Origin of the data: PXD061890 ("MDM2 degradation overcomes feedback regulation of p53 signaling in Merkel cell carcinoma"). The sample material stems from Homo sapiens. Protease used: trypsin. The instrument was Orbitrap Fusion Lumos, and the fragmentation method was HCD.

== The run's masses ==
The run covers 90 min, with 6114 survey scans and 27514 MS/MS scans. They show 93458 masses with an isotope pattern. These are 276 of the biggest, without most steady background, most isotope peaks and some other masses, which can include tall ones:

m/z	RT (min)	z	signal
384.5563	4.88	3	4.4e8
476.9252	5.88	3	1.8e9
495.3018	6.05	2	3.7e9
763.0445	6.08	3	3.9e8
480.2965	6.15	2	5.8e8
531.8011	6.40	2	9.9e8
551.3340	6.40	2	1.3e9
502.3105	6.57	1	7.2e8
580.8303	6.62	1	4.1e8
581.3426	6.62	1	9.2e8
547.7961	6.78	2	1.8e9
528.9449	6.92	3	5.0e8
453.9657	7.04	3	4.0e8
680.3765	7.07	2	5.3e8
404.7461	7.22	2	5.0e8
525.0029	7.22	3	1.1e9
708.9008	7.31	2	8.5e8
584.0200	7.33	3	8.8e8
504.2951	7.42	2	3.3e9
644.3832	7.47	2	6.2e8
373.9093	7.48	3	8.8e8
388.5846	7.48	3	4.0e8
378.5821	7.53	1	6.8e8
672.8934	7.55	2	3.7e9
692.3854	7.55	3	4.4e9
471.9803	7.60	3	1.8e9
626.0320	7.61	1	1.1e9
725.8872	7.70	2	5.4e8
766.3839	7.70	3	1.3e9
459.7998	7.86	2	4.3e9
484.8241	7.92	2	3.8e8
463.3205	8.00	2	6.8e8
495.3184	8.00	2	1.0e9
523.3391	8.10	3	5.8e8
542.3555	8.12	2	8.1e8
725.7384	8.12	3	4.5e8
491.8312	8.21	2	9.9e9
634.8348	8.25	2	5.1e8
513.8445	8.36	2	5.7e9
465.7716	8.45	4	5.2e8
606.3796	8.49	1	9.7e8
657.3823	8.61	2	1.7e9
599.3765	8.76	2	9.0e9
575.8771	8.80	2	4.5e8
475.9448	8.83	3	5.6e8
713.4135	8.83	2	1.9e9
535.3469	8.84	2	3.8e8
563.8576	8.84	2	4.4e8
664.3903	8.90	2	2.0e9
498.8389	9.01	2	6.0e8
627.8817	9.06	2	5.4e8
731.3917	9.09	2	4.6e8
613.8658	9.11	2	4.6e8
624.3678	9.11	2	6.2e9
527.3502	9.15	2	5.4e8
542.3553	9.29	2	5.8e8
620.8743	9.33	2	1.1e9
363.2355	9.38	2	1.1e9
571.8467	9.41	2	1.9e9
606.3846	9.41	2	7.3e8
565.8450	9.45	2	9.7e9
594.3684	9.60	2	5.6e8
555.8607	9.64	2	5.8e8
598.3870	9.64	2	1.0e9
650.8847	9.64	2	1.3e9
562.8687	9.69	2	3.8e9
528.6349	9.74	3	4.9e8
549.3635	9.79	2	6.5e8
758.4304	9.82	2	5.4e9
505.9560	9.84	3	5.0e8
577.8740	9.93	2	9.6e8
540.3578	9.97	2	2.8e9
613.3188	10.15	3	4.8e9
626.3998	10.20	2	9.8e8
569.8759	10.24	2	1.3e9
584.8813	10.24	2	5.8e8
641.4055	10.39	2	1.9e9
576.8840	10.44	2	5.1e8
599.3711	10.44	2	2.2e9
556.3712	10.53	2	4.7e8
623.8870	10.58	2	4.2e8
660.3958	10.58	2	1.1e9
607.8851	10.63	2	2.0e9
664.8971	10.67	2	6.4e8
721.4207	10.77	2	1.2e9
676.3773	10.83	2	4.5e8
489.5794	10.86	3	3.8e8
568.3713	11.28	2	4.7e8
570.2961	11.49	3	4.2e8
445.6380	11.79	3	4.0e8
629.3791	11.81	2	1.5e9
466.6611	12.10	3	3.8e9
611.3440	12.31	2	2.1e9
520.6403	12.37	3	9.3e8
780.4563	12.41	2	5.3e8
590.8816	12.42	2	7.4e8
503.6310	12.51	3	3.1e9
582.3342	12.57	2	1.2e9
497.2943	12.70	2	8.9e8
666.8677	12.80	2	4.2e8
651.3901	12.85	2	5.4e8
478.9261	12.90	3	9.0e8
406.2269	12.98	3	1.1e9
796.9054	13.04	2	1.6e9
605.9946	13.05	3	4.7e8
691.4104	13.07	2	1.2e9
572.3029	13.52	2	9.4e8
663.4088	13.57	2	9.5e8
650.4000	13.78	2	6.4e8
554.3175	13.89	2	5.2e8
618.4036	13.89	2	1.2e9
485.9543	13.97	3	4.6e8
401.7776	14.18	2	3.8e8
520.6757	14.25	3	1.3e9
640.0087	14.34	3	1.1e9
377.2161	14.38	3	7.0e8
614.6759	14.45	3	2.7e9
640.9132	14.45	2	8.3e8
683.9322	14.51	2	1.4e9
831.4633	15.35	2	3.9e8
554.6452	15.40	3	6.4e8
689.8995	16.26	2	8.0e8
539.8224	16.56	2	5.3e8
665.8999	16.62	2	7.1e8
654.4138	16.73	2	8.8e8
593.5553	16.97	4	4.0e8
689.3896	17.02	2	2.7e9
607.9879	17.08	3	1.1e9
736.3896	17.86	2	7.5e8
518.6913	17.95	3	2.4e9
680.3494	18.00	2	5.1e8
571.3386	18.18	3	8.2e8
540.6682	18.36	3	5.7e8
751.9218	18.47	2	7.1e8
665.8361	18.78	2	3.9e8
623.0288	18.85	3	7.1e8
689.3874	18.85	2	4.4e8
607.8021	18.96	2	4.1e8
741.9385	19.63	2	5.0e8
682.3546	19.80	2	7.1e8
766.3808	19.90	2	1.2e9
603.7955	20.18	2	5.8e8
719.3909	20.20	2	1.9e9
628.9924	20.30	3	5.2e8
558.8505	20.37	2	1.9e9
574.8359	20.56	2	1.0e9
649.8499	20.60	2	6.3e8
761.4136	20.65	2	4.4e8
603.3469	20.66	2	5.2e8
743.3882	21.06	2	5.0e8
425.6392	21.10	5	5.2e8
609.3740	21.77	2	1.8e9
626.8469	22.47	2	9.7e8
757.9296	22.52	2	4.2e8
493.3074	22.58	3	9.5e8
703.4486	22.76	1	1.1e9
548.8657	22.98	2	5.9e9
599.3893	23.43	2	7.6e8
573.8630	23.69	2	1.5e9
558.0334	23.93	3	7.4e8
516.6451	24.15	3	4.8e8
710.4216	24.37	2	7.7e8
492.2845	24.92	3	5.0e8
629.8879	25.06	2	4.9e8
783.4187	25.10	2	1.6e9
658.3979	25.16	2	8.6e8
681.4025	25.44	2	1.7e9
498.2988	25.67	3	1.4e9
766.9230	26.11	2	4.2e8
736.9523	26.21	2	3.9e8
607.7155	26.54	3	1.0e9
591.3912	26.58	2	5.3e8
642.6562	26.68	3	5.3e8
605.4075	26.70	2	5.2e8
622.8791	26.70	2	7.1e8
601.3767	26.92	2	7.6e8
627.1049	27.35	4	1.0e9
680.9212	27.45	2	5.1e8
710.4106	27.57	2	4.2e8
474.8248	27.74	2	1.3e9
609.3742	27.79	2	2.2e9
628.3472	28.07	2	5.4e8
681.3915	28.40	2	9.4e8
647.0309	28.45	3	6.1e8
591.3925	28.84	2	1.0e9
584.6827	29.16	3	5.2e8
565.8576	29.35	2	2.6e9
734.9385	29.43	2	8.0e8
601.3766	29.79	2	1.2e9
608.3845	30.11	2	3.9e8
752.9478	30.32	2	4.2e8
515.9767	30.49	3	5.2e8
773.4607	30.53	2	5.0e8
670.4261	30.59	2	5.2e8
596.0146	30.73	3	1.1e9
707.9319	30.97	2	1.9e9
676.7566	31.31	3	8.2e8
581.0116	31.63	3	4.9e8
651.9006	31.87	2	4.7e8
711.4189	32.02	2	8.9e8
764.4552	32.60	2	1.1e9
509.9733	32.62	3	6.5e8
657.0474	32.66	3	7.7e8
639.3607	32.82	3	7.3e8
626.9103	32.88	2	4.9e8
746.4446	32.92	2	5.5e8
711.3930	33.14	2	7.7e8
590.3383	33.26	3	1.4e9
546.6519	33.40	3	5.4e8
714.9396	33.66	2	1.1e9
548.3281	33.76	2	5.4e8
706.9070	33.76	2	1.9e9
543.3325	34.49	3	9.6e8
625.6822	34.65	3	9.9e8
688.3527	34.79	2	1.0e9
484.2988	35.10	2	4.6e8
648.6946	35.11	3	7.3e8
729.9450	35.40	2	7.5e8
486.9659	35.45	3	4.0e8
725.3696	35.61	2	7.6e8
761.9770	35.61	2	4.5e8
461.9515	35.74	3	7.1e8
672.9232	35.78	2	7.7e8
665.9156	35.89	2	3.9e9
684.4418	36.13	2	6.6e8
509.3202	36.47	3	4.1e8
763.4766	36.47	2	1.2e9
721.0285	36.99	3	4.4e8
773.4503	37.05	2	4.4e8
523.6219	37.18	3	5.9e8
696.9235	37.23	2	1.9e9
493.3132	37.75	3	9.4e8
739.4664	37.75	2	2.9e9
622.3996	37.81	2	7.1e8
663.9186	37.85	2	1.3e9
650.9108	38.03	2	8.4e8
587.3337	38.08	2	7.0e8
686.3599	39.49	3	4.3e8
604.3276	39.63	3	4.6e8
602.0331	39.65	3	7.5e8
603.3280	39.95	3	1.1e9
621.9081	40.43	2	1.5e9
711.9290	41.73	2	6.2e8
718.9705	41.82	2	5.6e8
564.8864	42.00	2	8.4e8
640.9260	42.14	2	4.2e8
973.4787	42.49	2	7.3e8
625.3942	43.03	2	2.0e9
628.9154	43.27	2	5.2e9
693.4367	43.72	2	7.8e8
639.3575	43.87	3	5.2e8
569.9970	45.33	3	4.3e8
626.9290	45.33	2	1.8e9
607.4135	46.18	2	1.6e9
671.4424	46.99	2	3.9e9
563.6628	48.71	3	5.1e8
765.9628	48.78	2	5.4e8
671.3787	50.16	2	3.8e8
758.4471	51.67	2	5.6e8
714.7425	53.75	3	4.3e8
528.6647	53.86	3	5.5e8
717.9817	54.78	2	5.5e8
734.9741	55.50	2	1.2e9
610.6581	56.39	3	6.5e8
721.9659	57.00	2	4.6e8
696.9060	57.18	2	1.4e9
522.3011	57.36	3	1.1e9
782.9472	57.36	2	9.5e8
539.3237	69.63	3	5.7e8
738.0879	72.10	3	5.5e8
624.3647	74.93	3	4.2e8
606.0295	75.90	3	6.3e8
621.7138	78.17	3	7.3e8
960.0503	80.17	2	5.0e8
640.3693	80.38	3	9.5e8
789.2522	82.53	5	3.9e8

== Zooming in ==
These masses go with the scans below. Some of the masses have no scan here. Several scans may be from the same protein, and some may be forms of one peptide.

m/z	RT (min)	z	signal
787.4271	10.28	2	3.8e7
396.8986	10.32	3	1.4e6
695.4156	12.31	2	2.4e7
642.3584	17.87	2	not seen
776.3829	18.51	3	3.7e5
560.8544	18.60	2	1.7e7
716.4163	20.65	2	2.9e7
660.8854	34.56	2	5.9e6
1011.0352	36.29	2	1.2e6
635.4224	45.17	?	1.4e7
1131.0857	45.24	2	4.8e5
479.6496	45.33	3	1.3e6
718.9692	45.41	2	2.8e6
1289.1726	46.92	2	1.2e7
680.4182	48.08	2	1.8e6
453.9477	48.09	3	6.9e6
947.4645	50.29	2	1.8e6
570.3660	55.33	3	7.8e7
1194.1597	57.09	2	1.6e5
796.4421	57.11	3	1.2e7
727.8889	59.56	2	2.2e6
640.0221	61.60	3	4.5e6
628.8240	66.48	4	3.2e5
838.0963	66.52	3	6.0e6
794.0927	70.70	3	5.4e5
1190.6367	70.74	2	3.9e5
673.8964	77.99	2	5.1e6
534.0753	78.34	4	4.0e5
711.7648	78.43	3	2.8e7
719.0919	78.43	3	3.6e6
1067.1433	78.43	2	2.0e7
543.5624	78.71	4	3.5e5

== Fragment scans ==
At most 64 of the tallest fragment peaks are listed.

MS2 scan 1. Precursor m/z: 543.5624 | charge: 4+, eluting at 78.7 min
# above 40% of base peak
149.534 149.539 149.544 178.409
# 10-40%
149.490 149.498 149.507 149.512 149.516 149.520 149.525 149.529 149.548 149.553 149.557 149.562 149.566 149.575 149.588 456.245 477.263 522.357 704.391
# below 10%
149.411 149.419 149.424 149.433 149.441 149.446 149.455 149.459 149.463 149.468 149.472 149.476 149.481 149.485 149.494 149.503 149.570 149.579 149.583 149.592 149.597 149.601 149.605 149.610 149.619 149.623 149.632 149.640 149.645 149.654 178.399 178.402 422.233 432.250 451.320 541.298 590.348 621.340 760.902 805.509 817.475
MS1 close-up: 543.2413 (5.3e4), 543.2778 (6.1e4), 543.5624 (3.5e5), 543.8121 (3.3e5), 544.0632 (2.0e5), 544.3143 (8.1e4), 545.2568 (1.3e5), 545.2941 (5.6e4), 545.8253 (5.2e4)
Candidate peptides: {"(+304.21)-GDINILLIGDPSVAK(+304.21) plus a calcium ion in place of two protons (+37.947 Da), site not determined": 0.40, "something else": 0.60}
From: DNA replication licensing factor MCM3 (MCM3, P25205), if the peptide is right
Fragment annotation: 704.391: b4; 477.263: b2; 522.357: y2; 451.320: y1; 621.340: y9^2+; 590.348: b3; 817.475: b5; 805.509: y5

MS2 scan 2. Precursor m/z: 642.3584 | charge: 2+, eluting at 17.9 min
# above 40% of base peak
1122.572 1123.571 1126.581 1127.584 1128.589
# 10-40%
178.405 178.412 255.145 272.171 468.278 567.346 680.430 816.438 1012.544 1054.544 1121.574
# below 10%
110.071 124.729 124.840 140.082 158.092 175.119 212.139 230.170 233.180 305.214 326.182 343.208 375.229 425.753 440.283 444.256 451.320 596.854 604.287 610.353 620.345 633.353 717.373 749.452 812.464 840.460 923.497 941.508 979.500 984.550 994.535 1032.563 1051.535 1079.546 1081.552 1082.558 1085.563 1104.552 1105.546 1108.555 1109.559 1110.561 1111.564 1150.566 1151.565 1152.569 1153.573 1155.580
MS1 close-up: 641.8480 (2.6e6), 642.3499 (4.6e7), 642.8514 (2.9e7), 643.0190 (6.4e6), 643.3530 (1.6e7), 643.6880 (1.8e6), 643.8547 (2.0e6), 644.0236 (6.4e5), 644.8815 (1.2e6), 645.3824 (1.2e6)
Candidate peptides: {"(+304.21)-YVLC(+57.02)TAPR": 0.99}
From: DNA replication licensing factor MCM3 (MCM3, P25205)
Fragment annotation: 255.145: y2-NH3; 567.346: b2; 680.430: b3; 468.278: b1; 816.438: y7; 272.171: y2; 1012.544: b6; 941.508: b5; 717.373: y6; 175.119: y1; 840.460: b4; 343.208: y3; 440.283: a1; 305.214: cleaved tag; 923.497: b5-H2O; 444.256: y4; 604.287: y5; 326.182: y3-NH3; 994.535: b6-H2O; 633.353: parent-H2O^2+; 158.092: y1-NH3; 984.550: a6; 812.464: a4

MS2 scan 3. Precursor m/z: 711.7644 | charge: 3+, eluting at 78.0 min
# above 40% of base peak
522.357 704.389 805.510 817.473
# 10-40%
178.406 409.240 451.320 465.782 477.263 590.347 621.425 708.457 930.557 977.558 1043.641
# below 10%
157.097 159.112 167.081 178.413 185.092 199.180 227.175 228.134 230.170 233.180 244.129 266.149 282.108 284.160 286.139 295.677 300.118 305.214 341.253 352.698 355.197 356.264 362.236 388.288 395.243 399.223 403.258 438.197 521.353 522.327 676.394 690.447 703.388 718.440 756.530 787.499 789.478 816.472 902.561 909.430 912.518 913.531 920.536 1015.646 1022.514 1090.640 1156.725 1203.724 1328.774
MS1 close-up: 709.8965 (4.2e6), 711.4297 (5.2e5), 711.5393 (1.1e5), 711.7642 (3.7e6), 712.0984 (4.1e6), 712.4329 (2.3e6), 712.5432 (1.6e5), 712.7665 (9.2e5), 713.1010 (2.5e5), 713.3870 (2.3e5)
Candidate peptides: {"(+304.21)-GDINILLIGDPSVAK(+304.21)": 0.99}
From: DNA replication licensing factor MCM3 (MCM3, P25205)
Fragment annotation: 704.389: b4; 817.473: b5; 522.357: y2; 805.510: y5; 930.557: b6; 451.320: y1; 1043.641: b7; 477.263: b2; 977.558: y7; 708.457: y4; 621.425: y3; 590.347: b3; 403.258: y5^2+; 789.478: a5; 199.180: internal IL-CO; 920.536: y6; 266.149: internal PSV-H2O; 185.092: internal PS; 157.097: internal PS-CO; 167.081: internal PS-H2O; 1328.774: b10; 1090.640: y8; 1156.725: b8; 227.175: internal IL; 286.139: internal IGD; 305.214: cleaved tag; 282.108: internal DPS-H2O; 284.160: internal PSV; 399.223: internal LIGD; 787.499: y5-H2O; 355.197: internal PSVA; 902.561: a6; 676.394: a4; 1203.724: y9; 690.447: y4-H2O; 913.531: b6-NH3; 1015.646: a7; 228.134: internal IN; 300.118: internal DPS; 362.236: b1

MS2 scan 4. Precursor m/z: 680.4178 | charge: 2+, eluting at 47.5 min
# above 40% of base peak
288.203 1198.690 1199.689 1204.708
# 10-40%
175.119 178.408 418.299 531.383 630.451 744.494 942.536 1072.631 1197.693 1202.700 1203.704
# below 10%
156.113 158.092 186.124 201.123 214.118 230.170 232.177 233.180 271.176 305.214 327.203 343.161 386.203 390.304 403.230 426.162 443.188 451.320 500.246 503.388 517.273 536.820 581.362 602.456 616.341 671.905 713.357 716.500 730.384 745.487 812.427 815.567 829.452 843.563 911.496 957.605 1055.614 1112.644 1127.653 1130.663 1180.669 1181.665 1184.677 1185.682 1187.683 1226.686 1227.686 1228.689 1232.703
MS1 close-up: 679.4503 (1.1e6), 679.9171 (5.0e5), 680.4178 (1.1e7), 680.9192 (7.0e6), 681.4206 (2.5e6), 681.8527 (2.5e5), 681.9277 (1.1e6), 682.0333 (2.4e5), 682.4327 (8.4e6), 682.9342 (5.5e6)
Candidate peptides: {"(+304.21)-LIVNVNDLR": 0.99}
From: DNA replication licensing factor MCM3 (MCM3, P25205)
Fragment annotation: 288.203: y2; 1072.631: b7; 418.299: b1; 531.383: b2; 175.119: y1; 942.536: y8; 744.494: b4; 630.451: b3; 829.452: y7; 390.304: a1; 843.563: b5; 1055.614: b7-NH3; 305.214: cleaved tag; 271.176: y2-NH3; 730.384: y6; 158.092: y1-NH3; 671.905: parent-NH3^2+; 713.357: y6-NH3; 500.246: y4-NH3; 957.605: b6; 403.230: y3; 616.341: y5; 214.118: internal VN; 503.388: a2; 386.203: y3-NH3; 443.188: internal NVND; 517.273: y4; 343.161: internal NDL; 602.456: a3; 815.567: a5; 716.500: a4; 327.203: internal IVN; 186.124: internal VN-CO; 812.427: y7-NH3

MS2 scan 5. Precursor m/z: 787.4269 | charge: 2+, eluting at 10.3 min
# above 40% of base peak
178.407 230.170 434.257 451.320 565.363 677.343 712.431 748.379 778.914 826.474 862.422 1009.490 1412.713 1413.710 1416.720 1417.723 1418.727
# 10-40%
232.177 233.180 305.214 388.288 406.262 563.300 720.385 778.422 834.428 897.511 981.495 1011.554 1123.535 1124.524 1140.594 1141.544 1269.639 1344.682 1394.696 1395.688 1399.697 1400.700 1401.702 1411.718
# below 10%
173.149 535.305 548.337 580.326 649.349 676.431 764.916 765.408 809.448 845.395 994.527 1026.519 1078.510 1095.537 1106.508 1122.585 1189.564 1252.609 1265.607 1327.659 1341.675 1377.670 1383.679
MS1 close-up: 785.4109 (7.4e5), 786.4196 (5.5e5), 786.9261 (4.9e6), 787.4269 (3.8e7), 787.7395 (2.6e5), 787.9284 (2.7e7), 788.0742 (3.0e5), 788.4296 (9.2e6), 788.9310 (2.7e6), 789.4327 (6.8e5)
Candidate peptides: {"(+304.21)-EENANFNK(+304.21)": 0.99}
From: C-X-C chemokine receptor type 4 (CXCR4, P61073)
Fragment annotation: 862.422: b5; 778.914: parent-NH3^2+; 451.320: y1; 565.363: y2; 677.343: b3; 434.257: b1; 1009.490: b6; 712.431: y3; 748.379: b4; 826.474: y4; 563.300: b2; 1123.535: b7; 305.214: cleaved tag; 897.511: y5; 1011.554: y6; 1140.594: y7; 778.422: parent-H2O^2+; 720.385: a4; 981.495: a6; 406.262: a1; 834.428: a5; 535.305: a2; 1106.508: b7-NH3; 994.527: y6-NH3; 649.349: a3; 1122.585: y7-H2O; 809.448: y4-NH3; 548.337: y2-NH3; 845.395: b5-NH3; 1095.537: a7

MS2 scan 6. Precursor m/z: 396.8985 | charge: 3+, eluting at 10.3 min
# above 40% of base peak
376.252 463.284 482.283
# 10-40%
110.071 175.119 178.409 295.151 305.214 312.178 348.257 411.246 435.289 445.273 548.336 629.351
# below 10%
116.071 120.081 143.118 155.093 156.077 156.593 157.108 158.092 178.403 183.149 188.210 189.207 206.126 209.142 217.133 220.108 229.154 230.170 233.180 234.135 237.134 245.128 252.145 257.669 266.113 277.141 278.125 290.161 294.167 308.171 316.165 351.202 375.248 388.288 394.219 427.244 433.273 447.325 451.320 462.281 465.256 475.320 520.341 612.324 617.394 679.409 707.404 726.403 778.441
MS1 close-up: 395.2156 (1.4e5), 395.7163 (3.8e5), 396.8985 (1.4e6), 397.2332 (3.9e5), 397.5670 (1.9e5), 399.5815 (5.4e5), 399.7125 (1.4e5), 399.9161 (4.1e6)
Candidate peptides: {"(+304.21)-ASPFAVHR": 0.99}
From: von Willebrand factor A domain-containing protein 5B2 (VWA5B2, Q8N398)
Fragment annotation: 463.284: b2; 376.252: b1; 482.283: y4; 175.119: y1; 445.273: b2-H2O; 629.351: y5; 110.071: immonium H; 411.246: y3; 312.178: y2; 295.151: y2-NH3; 348.257: a1; 305.214: cleaved tag; 435.289: a2; 217.133: internal PF-CO; 707.404: b4; 465.256: y4-NH3; 679.409: a4; 308.171: internal AVH; 158.092: y1-NH3; 237.134: internal VH; 726.403: y6; 394.219: y3-NH3; 120.081: immonium F; 156.593: y2^2+; 294.167: y2-H2O; 612.324: y5-NH3; 209.142: internal VH-CO; 245.128: internal PF; 316.165: internal PFA; 778.441: b5; 157.108: y1-H2O; 206.126: y3^2+

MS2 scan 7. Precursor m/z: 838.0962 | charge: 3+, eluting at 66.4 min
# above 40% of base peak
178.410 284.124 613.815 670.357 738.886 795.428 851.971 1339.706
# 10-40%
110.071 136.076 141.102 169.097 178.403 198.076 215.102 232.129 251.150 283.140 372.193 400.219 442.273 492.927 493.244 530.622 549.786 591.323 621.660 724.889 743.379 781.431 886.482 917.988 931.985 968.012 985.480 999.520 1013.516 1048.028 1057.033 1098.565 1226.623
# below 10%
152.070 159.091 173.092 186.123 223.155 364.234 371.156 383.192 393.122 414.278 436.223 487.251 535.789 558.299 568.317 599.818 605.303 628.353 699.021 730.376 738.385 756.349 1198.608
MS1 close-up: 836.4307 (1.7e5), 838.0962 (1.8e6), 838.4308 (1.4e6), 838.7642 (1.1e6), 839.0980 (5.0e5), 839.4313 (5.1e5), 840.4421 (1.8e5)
Candidate peptides: {"(+304.21)-HWDQNLQLHLLC(+57.02)YSPANV": 0.99}
From: von Willebrand factor A domain-containing protein 5B2 (VWA5B2, Q8N398)
Fragment annotation: 738.886: b9^2+; 795.428: b10^2+; 613.815: b7^2+; 851.971: b11^2+; 1339.706: b8; 670.357: b8^2+; 400.219: y4; 1048.028: b14-H2O^2+; 931.985: b12^2+; 1226.623: b7; 283.140: internal PAN; 493.244: b5^2+; 549.786: b6^2+; 442.273: b1; 232.129: y2; 110.071: immonium H; 743.379: b3; 215.102: y2-NH3; 141.102: internal PA-CO; 169.097: internal PA; 1057.033: b14^2+; 1098.565: b6; 372.193: b3^2+; 985.480: b5; 251.150: internal LH; 136.076: immonium Y; 1013.516: b13^2+; 383.192: y4-NH3; 364.234: internal LHL; 414.278: a1; 436.223: b4^2+; 487.251: y5; 628.353: b2; 223.155: internal LH-CO; 605.303: b7-NH3^2+; 159.091: immonium W; 730.376: b9-NH3^2+

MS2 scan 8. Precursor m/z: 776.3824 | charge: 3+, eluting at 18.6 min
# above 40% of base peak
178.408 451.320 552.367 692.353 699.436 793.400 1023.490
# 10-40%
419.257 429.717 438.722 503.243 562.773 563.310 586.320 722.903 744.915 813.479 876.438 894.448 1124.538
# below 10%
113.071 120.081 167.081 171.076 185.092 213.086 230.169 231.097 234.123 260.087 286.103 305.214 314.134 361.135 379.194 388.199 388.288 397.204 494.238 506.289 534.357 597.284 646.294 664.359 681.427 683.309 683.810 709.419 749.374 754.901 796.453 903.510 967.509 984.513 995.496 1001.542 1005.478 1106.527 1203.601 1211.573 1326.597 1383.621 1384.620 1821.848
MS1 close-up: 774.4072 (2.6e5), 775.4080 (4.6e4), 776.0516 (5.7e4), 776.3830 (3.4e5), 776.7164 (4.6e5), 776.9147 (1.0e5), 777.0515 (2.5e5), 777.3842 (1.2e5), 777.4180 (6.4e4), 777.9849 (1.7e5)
Candidate peptides: {"(+304.21)-NSGETTETSDGMNFTK(+304.21)": 0.99}
From: Protein prune homolog 2 (PRUNE2, Q8WUY3)
Fragment annotation: 552.367: y2; 451.320: y1; 692.353: b4; 1023.490: b7; 793.400: b5; 699.436: y3; 813.479: y4; 894.448: b6; 563.310: b3; 419.257: b1; 876.438: b6-H2O; 1124.538: b8; 1001.542: y6; 796.453: y4-NH3; 120.081: immonium F; 1384.620: b11 13C; 506.289: b2; 260.087: internal SDG; 1326.597: b10; 1005.478: b7-H2O; 305.214: cleaved tag; 1383.621: b11; 995.496: a7; 213.086: internal ET-H2O; 231.097: internal ET; 361.135: internal TSDG; 1821.848: y14; 534.357: y2-H2O; 984.513: y6-NH3; 681.427: y3-H2O; 664.359: a4; 1106.527: b8-H2O; 1203.601: y8; 1211.573: b9

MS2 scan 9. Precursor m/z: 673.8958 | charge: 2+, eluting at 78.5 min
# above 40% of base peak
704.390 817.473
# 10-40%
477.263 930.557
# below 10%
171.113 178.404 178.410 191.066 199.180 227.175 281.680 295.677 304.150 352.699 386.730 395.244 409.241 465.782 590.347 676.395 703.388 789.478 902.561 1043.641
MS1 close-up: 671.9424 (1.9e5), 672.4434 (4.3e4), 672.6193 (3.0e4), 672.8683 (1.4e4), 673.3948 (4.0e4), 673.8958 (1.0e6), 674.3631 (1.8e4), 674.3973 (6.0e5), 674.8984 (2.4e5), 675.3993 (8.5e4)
Relative to scan 3, the neutral mass is about 786.49 Da lighter. The peaks in common include that scan's b2, b3, b4, b5, b6 and b7. Moved by the same mass: that scan's y7 to 191.066 (y2 here), y8 to 304.150 (y3 here).
Candidate peptides: {"(+304.21)-GDINILLIGD": 0.99}
From: DNA replication licensing factor MCM3 (MCM3, P25205)
Fragment annotation: 704.390: b4; 817.473: b5; 930.557: b6; 477.263: b2; 590.347: b3; 199.180: internal IL-CO; 789.478: a5; 1043.641: b7; 304.150: y3; 227.175: internal IL; 902.561: a6; 171.113: internal IG; 191.066: y2; 676.395: a4

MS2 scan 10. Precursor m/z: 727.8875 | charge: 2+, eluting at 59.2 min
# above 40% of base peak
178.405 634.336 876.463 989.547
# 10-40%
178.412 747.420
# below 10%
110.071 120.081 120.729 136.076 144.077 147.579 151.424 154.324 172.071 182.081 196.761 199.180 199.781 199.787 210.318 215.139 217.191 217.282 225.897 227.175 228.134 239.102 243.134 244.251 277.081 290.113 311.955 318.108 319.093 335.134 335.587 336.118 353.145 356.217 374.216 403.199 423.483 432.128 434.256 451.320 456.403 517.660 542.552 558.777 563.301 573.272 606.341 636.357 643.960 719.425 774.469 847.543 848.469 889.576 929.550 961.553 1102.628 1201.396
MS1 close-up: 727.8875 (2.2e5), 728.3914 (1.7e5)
Candidate peptides: {"(+304.21)-EEALELINGY": 0.99}
From: Peptidyl-prolyl cis-trans isomerase NIMA-interacting 1 (PIN1, Q13526)
Fragment annotation: 876.463: b5; 634.336: b3; 989.547: b6; 747.420: b4; 563.301: b2; 434.256: b1; 136.076: immonium Y; 848.469: a5; 335.134: y3-H2O; 239.102: y2; 144.077: internal NG-CO; 353.145: y3; 719.425: a4; 336.118: y3-NH3; 243.134: internal LE; 172.071: internal NG; 1102.628: b7; 961.553: a6; 199.180: internal LI-CO; 606.341: a3; 228.134: internal IN; 215.139: internal LE-CO; 356.217: internal LEL; 182.081: y1; 227.175: internal LI

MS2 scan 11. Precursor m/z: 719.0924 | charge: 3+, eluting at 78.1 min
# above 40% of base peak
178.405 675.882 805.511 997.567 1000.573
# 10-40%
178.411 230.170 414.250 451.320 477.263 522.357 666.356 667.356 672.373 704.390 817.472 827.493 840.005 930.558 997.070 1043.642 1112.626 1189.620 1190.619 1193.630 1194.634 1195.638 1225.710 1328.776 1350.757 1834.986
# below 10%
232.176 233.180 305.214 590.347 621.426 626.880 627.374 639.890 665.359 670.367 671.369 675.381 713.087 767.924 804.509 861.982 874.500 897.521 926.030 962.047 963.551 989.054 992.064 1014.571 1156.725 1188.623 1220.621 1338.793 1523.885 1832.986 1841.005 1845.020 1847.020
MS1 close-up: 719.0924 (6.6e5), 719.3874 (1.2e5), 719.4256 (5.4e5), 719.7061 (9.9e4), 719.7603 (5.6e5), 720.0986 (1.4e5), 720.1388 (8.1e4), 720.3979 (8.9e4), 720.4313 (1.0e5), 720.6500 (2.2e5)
Relative to scan 3, this peptide measures about 21.98 Da heavier. Recurring here: that scan's b5, b6, b7, b8, y1, y2, y3 and y5. Moved by the same mass: that scan's b10 to 1350.757, y8 to 1112.626, y9 to 1225.710.
Candidate peptides: {"(+304.21)-GDINILLIGDPSVAK(+304.21) + a sodium ion in place of a proton (+21.982 Da) (site open)": 0.90}
From: DNA replication licensing factor MCM3 (MCM3, P25205)
Fragment annotation: 805.511: y5; 704.390: b4; 477.263: b2; 817.472: b5; 451.320: y1; 930.558: b6; 1350.757: b10; 522.357: y2; 840.005: y13^2+; 1043.642: b7; 1225.710: y9; 1112.626: y8; 590.347: b3; 1338.793: y10; 305.214: cleaved tag; 1156.725: b8; 713.087: parent-H2O^3+; 621.426: y3; 897.521: y14^2+

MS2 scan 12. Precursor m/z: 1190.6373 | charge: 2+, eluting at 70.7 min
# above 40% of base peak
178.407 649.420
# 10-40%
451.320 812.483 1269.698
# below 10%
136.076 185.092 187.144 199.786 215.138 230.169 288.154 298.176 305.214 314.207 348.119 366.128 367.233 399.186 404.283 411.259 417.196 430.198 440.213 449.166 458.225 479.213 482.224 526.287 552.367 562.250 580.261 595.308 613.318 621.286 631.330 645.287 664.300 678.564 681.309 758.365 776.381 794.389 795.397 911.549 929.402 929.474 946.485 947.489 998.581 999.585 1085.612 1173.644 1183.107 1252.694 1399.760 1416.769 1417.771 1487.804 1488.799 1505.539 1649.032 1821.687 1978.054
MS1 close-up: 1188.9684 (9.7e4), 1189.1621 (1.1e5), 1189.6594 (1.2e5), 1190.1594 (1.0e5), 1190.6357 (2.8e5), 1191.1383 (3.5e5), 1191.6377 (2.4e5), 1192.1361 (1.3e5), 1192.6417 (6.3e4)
Candidate peptides: {"YSDLTTLVAFPSSSVYPTK(+304.21)": 0.99}
From: DNA replication licensing factor MCM3 (MCM3, P25205)
Fragment annotation: 649.420: y3; 1269.698: y9; 812.483: y4; 451.320: y1; 366.128: b3; 1417.771: y10 13C; 136.076: immonium Y; 1085.612: y7; 348.119: b3-H2O; 1488.799: y11 13C; 1416.769: y10; 562.250: b5-H2O; 776.381: b7-H2O; 305.214: cleaved tag; 552.367: y2; 681.309: b6; 314.207: internal TLV; 458.225: internal PSSSV; 1487.804: y11; 946.485: b9-H2O; 479.213: b4; 911.549: y5; 580.261: b5; 998.581: y6; 187.144: internal LT-CO; 215.138: internal LT; 185.092: internal PS; 417.196: internal SDLT; 621.286: internal PSSSVY; 794.389: b7

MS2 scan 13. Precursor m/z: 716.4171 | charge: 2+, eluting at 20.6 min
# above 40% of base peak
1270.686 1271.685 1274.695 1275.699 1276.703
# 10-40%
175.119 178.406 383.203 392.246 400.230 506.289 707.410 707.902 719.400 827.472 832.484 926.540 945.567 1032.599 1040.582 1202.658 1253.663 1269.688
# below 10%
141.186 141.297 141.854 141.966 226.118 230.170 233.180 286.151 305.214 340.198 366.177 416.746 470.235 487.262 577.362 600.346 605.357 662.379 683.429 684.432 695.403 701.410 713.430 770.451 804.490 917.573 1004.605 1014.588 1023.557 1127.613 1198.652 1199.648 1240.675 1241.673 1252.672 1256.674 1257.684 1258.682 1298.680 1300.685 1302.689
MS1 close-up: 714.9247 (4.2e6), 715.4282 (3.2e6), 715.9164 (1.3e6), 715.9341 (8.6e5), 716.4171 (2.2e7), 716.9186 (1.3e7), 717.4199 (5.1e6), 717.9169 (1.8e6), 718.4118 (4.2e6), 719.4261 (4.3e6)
Candidate peptides: {"(+304.21)-SNVGGLLSPQR": 0.99}
From: Protein phosphatase EYA3 (EYA3, Q99504)
Fragment annotation: 383.203: y3-NH3; 827.472: y8; 832.484: b6; 1032.599: b8; 945.567: b7; 719.400: b5; 1040.582: y10; 175.119: y1; 707.410: parent-H2O^2+; 707.902: parent-NH3^2+; 400.230: y3; 506.289: b2; 926.540: y9; 392.246: b1; 605.357: b3; 487.262: y4; 470.235: y4-NH3; 577.362: a3; 804.490: a6; 662.379: b4; 305.214: cleaved tag; 770.451: y7; 1014.588: b8-H2O; 600.346: y5; 286.151: y2-NH3; 1023.557: y10-NH3; 1004.605: a8; 1241.673: b10-NH3 13C; 713.430: y6; 1240.675: b10-NH3; 917.573: a7

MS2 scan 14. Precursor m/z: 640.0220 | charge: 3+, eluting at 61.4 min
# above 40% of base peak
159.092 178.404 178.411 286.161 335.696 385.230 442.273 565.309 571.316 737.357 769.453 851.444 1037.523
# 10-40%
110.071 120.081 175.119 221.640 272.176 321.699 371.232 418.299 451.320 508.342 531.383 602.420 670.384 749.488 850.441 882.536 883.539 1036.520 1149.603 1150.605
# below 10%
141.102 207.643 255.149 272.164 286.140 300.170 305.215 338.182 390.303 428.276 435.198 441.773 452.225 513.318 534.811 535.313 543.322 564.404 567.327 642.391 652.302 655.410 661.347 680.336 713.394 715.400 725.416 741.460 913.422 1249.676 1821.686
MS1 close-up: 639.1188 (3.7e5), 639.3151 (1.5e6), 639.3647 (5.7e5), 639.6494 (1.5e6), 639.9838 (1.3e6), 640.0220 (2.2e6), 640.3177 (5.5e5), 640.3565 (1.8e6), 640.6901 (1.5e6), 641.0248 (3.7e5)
Candidate peptides: {"(+304.21)-HEVVIWLGDLNYR": 0.99}
From: Inositol polyphosphate 5-phosphatase OCRL (OCRL, Q01968)
Fragment annotation: 335.696: b3^2+; 286.161: b2^2+; 737.357: y6; 385.230: b4^2+; 571.316: b2; 159.092: immonium W; 565.309: y4; 442.273: b1; 769.453: b4; 850.441: y7; 670.384: b3; 1036.520: y8; 883.539: b5 13C; 882.536: b5; 221.640: b1^2+; 175.119: y1; 272.176: internal IW-CO; 1149.603: y9; 110.071: immonium H; 680.336: y5; 300.170: internal IW; 435.198: y3-NH3; 305.215: cleaved tag; 441.773: b5^2+; 535.313: b6^2+ 13C; 642.391: a3; 452.225: y3; 741.460: a4; 534.811: b6^2+; 286.140: internal LGD; 543.322: a2; 338.182: y2

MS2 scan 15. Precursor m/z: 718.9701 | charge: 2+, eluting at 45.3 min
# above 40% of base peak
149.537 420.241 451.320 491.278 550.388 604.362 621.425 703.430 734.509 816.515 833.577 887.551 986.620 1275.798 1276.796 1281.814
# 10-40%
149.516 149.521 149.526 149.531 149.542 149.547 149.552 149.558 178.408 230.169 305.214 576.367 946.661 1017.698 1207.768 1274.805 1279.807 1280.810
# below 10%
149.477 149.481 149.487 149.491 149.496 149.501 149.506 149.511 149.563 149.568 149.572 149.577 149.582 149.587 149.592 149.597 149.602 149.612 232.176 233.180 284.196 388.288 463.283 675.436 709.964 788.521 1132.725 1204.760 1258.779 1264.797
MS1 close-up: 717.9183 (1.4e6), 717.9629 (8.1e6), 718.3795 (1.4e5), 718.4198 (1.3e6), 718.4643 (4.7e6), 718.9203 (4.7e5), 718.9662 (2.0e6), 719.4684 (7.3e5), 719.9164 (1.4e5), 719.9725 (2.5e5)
Candidate peptides: {"(+304.21)-DAIVLAVK(+304.21)": 0.99}
From: von Willebrand factor A domain-containing protein 5B2 (VWA5B2, Q8N398)
Fragment annotation: 703.430: b4; 604.362: b3; 816.515: b5; 887.551: b6; 451.320: y1; 621.425: y3; 734.509: y4; 420.241: b1; 491.278: b2; 986.620: b7; 550.388: y2; 833.577: y5; 1017.698: y7; 576.367: a3; 946.661: y6; 305.214: cleaved tag; 675.436: a4; 709.964: parent-H2O^2+; 463.283: a2; 788.521: a5; 284.196: internal AIV

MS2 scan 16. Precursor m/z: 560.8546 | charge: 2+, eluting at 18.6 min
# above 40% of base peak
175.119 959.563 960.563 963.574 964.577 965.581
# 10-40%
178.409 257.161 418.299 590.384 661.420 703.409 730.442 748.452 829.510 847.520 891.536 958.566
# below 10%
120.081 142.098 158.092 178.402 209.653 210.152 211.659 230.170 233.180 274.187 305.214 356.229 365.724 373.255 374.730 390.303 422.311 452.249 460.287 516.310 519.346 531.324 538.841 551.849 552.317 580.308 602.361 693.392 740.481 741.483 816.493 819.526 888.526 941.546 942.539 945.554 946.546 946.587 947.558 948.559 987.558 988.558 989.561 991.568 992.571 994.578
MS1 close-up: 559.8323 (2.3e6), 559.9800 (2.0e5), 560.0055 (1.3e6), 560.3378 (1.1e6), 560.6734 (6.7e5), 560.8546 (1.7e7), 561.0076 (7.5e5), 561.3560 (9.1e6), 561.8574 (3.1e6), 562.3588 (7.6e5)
Candidate peptides: {"(+304.21)-LTAASVVR": 0.99}
From: von Willebrand factor A domain-containing protein 5B2 (VWA5B2, Q8N398)
Fragment annotation: 175.119: y1; 748.452: b5; 703.409: y7; 418.299: b1; 730.442: b5-H2O; 661.420: b4; 829.510: b6-H2O; 847.520: b6; 257.161: y2-NH3; 590.384: b3; 551.849: parent-H2O^2+; 519.346: b2; 305.214: cleaved tag; 602.361: y6; 946.587: b7; 158.092: y1-NH3; 390.303: a1; 531.324: y5; 460.287: y4; 274.187: y2; 356.229: y3-NH3; 819.526: a6; 373.255: y3

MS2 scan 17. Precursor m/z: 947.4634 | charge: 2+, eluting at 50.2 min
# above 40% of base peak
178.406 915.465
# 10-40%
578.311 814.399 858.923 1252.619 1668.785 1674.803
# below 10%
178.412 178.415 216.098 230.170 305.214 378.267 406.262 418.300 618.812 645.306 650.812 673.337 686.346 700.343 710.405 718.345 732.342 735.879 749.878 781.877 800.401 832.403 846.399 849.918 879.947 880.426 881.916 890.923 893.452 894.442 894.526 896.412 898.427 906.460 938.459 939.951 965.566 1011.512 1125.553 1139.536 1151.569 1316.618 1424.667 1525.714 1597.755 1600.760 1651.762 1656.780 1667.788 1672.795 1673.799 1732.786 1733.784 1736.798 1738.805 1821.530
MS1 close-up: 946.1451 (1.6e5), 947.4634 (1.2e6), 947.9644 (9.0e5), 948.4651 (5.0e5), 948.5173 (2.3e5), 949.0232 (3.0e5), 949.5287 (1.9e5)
Candidate peptides: {"(+304.21)-TGDTGM(+15.99)LPANYVEAI with a sodium ion in place of a proton (+21.982 Da); the site is not settled": 0.40, "something else": 0.60}
From: LIM and SH3 domain protein 1 (LASP1, Q14847), if the peptide is right
Fragment annotation: 915.465: parent-CH4SO^2+; 1252.619: y12-CH4SO; 578.311: b3; 898.427: y8; 1316.618: y12; 1424.667: b11-NH3; 406.262: b1; 1011.512: y9; 938.459: parent-H2O^2+; 1151.569: y11-CH4SO; 880.426: y8-H2O; 305.214: cleaved tag; 378.267: a1

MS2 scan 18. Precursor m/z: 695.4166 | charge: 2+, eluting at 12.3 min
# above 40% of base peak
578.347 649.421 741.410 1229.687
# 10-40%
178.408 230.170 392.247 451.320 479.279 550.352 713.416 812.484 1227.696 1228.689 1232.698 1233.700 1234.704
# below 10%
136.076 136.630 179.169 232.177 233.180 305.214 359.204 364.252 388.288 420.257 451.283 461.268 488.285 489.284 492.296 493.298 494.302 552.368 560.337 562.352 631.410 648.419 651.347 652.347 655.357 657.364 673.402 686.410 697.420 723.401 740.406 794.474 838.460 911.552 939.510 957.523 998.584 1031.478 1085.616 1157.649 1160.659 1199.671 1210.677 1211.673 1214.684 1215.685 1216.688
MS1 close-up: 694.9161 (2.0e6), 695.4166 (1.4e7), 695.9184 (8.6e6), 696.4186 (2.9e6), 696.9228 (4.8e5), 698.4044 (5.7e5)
Against scan 12, this peptide measures about 990.44 Da lighter. Shared peaks include that scan's y1, y2, y3, y4, y5 and y6.
Candidate peptides: {"(+304.21)-SSVYPTK(+304.21)": 0.99}
From: DNA replication licensing factor MCM3 (MCM3, P25205)
Fragment annotation: 649.421: y3; 741.410: b4; 578.347: b3; 812.484: y4; 479.279: b2; 451.320: y1; 550.352: a3; 392.247: b1; 713.416: a4; 998.584: y6; 305.214: cleaved tag; 560.337: b3-H2O; 939.510: b6; 552.368: y2; 686.410: parent-H2O^2+; 911.552: y5; 461.268: b2-H2O; 631.410: y3-H2O; 451.283: a2; 364.252: a1; 838.460: b5; 723.401: b4-H2O; 794.474: y4-H2O; 136.076: immonium Y

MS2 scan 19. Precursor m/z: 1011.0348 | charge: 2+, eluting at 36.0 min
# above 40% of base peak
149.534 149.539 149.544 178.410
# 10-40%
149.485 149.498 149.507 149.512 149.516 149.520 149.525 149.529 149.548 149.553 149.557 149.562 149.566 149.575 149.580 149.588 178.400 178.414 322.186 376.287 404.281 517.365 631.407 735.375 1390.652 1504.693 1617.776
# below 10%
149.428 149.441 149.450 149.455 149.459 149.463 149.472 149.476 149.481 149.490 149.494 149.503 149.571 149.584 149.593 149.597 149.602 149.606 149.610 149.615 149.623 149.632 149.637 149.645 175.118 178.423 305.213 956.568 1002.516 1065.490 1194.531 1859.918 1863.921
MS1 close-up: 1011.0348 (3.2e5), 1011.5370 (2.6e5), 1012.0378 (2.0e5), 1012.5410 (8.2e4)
Candidate peptides: {"(+304.21)-VINPVEQSDANVEFR": 0.99}
From: Protein prune homolog 2 (PRUNE2, Q8WUY3)
Fragment annotation: 404.281: b1; 735.375: y6; 1390.652: y12; 631.407: b3; 517.365: b2; 1617.776: y14; 376.287: a1; 1504.693: y13; 322.186: y2; 1065.490: y9; 305.213: cleaved tag; 1002.516: parent-NH3^2+; 1194.531: y10; 175.118: y1; 956.568: b6

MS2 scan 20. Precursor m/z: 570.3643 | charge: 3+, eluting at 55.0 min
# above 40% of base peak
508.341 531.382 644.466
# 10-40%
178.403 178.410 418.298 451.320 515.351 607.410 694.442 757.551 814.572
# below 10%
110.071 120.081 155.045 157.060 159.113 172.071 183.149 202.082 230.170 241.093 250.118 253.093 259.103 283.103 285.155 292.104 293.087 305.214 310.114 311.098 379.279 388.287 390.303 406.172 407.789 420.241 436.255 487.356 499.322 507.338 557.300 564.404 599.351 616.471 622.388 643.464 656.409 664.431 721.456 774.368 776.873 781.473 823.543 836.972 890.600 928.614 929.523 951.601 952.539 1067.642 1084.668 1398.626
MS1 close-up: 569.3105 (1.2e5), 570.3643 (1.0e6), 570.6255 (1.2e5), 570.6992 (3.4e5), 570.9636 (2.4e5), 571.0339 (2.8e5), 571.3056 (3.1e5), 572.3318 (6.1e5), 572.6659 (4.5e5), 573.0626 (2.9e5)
Candidate peptides: {"(+304.21)-LLIIGNSSVGK(+304.21)": 0.35, "(+304.21)-LLLIGNSSVGK(+304.21)": 0.30, "(+304.21)-ILIIGNSSVGK(+304.21)": 0.30}
The I/L forms fit the peaks equally well.
From: Ras-related protein Rab-3B (RAB3B, P20337) (or a close relative)
Fragment annotation for the leading candidate: 508.341: y2; 644.466: b3; 531.382: b2; 757.551: b4; 607.410: y3; 451.320: y1; 814.572: b5; 418.298: b1; 694.442: y4; 1084.668: b8-H2O; 305.214: cleaved tag; 928.614: b6; 390.303: a1; 616.471: a3; 285.155: internal IGN; 781.473: y5; 241.093: internal GNS-H2O; 202.082: internal NS; 259.103: internal GNS; 172.071: internal GN; 952.539: y7

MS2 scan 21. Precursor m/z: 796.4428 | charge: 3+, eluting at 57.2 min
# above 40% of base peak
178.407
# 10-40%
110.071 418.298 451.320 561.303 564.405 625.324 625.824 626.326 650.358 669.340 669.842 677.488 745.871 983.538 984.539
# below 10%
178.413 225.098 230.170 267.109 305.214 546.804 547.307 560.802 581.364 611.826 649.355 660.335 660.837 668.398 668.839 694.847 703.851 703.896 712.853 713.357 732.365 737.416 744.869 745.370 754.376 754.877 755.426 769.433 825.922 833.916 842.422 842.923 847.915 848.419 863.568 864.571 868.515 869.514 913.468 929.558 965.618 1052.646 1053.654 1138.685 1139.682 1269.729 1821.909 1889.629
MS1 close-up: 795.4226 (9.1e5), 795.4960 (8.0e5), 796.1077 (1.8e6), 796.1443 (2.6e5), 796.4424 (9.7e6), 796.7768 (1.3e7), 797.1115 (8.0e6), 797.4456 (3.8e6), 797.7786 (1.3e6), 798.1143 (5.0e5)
Candidate peptides: {"(+304.21)-LYSSIDHESSTWIIK(+304.21)": 0.99}
From: NudC domain-containing protein 1 (NUDCD1, Q96RS6)
Fragment annotation: 451.320: y1; 564.405: y2; 110.071: immonium H; 983.538: b6; 677.488: y3; 418.298: b1; 625.324: b8^2+; 863.568: y4; 755.426: b4; 560.802: b7^2+; 581.364: b2; 1138.685: y7; 305.214: cleaved tag; 668.839: b9^2+; 668.398: b3; 737.416: b4-H2O; 868.515: b5

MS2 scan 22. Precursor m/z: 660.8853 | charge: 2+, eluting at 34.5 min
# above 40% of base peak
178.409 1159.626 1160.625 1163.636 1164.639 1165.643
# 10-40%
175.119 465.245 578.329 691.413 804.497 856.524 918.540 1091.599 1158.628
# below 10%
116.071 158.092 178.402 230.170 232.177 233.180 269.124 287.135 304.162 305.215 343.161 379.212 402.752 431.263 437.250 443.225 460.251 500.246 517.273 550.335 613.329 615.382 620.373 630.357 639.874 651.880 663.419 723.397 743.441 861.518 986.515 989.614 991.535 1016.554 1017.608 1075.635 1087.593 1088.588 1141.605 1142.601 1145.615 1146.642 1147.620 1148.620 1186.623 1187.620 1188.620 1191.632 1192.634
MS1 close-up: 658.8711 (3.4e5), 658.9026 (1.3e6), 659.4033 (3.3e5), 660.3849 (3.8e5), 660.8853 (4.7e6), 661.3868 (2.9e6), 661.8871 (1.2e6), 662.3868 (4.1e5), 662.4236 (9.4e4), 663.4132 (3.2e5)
Candidate peptides: {"(+304.21)-C(+57.02)LLLGGVER": 0.99}
From: DNA replication licensing factor MCM3 (MCM3, P25205)
Fragment annotation: 175.119: y1; 691.413: b3; 918.540: b6; 578.329: b2; 804.497: b4; 465.245: b1; 856.524: y8; 743.441: y7; 517.273: y5; 1146.642: b8; 630.357: y6; 1017.608: b7; 287.135: y2-NH3; 861.518: b5; 651.880: parent-H2O^2+; 500.246: y5-NH3; 460.251: y4; 550.335: a2; 989.614: a7; 437.250: a1; 158.092: y1-NH3; 613.329: y6-NH3; 663.419: a3; 304.162: y2; 305.215: cleaved tag; 443.225: y4-NH3; 343.161: internal GGVE

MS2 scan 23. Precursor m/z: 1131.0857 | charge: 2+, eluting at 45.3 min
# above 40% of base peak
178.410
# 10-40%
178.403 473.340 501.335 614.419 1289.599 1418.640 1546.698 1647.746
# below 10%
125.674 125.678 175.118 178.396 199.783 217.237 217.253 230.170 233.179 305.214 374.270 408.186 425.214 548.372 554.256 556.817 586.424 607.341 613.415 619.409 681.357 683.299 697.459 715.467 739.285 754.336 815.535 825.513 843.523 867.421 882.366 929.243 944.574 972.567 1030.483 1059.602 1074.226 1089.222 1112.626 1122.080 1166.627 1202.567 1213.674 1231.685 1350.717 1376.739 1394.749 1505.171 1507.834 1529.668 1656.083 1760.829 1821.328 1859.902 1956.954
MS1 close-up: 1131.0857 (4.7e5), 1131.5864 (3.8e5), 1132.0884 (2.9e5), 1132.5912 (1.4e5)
Candidate peptides: {"(+304.21)-PVLTQESATYIAEEYSR": 0.99}
From: DNA replication licensing factor MCM3 (MCM3, P25205)
Fragment annotation: 501.335: b2; 614.419: b3; 1647.746: y14; 1289.599: y11; 473.340: a2; 1418.640: y12; 1546.698: y13; 305.214: cleaved tag; 754.336: y6; 1760.829: y15; 972.567: b6; 1122.080: parent-H2O^2+; 1231.685: b9; 715.467: b4; 425.214: y3; 1030.483: y8; 1202.567: y10; 554.256: y4; 175.118: y1; 843.523: b5; 867.421: y7; 586.424: a3; 1213.674: b9-H2O; 1059.602: b7; 825.513: b5-H2O; 683.299: y5; 1507.834: b11; 1376.739: b10-H2O; 1529.668: y13-NH3; 944.574: a6; 374.270: a1; 1394.749: b10; 815.535: a5; 1859.902: y16; 408.186: y3-NH3; 1112.626: b8-H2O; 697.459: b4-H2O

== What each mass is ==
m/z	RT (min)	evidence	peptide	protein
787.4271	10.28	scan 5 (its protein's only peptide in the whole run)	(+304.21)-EENANFNK(+304.21)	CXCR4 (rests on one peptide)
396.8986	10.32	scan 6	(+304.21)-ASPFAVHR	VWA5B2
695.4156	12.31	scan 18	(+304.21)-SSVYPTK(+304.21)	MCM3
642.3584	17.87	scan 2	(+304.21)-YVLC(+57.02)TAPR	MCM3
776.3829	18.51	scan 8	(+304.21)-NSGETTETSDGMNFTK(+304.21)	PRUNE2
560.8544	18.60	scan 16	(+304.21)-LTAASVVR	VWA5B2
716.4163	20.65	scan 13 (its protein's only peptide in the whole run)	(+304.21)-SNVGGLLSPQR	EYA3 (rests on one peptide)
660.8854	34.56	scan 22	(+304.21)-C(+57.02)LLLGGVER	MCM3
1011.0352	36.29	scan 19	(+304.21)-VINPVEQSDANVEFR	PRUNE2
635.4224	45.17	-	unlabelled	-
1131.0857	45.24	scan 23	(+304.21)-PVLTQESATYIAEEYSR	MCM3
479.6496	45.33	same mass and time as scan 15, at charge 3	(+304.21)-DAIVLAVK(+304.21)	VWA5B2
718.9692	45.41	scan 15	(+304.21)-DAIVLAVK(+304.21)	VWA5B2
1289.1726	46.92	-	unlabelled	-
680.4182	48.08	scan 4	(+304.21)-LIVNVNDLR	MCM3
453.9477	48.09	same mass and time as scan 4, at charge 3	(+304.21)-LIVNVNDLR	MCM3
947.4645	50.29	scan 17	(+304.21)-TGDTGM(+15.99)LPANYVEAI with a sodium ion in place of a proton (+21.982 Da); the site is not settled (only a guess)	LASP1, if the peptide is right
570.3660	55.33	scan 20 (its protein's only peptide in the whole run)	(+304.21)-LLIIGNSSVGK(+304.21) (I or L uncertain)	RAB3B (or a close relative) (rests on one peptide)
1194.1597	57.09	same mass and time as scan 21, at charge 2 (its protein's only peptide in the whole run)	(+304.21)-LYSSIDHESSTWIIK(+304.21)	NUDCD1 (rests on one peptide)
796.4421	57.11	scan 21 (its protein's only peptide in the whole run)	(+304.21)-LYSSIDHESSTWIIK(+304.21)	NUDCD1 (rests on one peptide)
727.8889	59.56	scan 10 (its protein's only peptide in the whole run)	(+304.21)-EEALELINGY	PIN1 (rests on one peptide)
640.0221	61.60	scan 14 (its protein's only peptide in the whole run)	(+304.21)-HEVVIWLGDLNYR	OCRL (rests on one peptide)
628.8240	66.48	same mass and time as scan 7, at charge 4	(+304.21)-HWDQNLQLHLLC(+57.02)YSPANV	VWA5B2
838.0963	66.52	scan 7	(+304.21)-HWDQNLQLHLLC(+57.02)YSPANV	VWA5B2
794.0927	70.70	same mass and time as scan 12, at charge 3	YSDLTTLVAFPSSSVYPTK(+304.21)	MCM3
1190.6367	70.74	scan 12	YSDLTTLVAFPSSSVYPTK(+304.21)	MCM3
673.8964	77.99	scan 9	(+304.21)-GDINILLIGD	MCM3
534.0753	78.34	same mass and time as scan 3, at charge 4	(+304.21)-GDINILLIGDPSVAK(+304.21)	MCM3
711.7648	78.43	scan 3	(+304.21)-GDINILLIGDPSVAK(+304.21)	MCM3
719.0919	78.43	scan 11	(+304.21)-GDINILLIGDPSVAK(+304.21) and a sodium ion in place of a proton (+21.982 Da), position not fixed by the fragments	MCM3
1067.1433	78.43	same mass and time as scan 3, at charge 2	(+304.21)-GDINILLIGDPSVAK(+304.21)	MCM3
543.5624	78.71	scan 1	(+304.21)-GDINILLIGDPSVAK(+304.21) with a calcium ion in place of two protons (+37.947 Da) (unlocalised) (only a guess)	MCM3, if the peptide is right

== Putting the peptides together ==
- Scans 2, 3, 4, 9, 11, 12, 18, 22 and 23: 8 peptides of DNA replication licensing factor MCM3 (MCM3, P25205). These scans cover residues 47-55, 159-177, 319-327, 337-351, 357-364 and 580-596 of its 808 residues. Scan 1 may belong here too.
- Scans 6, 7, 15 and 16: 4 peptides of von Willebrand factor A domain-containing protein 5B2 (VWA5B2, Q8N398). These scans cover residues 368-375, 889-896, 1090-1097 and 1225-1242 of its 1242 residues.
- Scans 8 and 19: 2 peptides of Protein prune homolog 2 (PRUNE2, Q8WUY3). These scans cover residues 127-141 and 1439-1454 of its 3088 residues.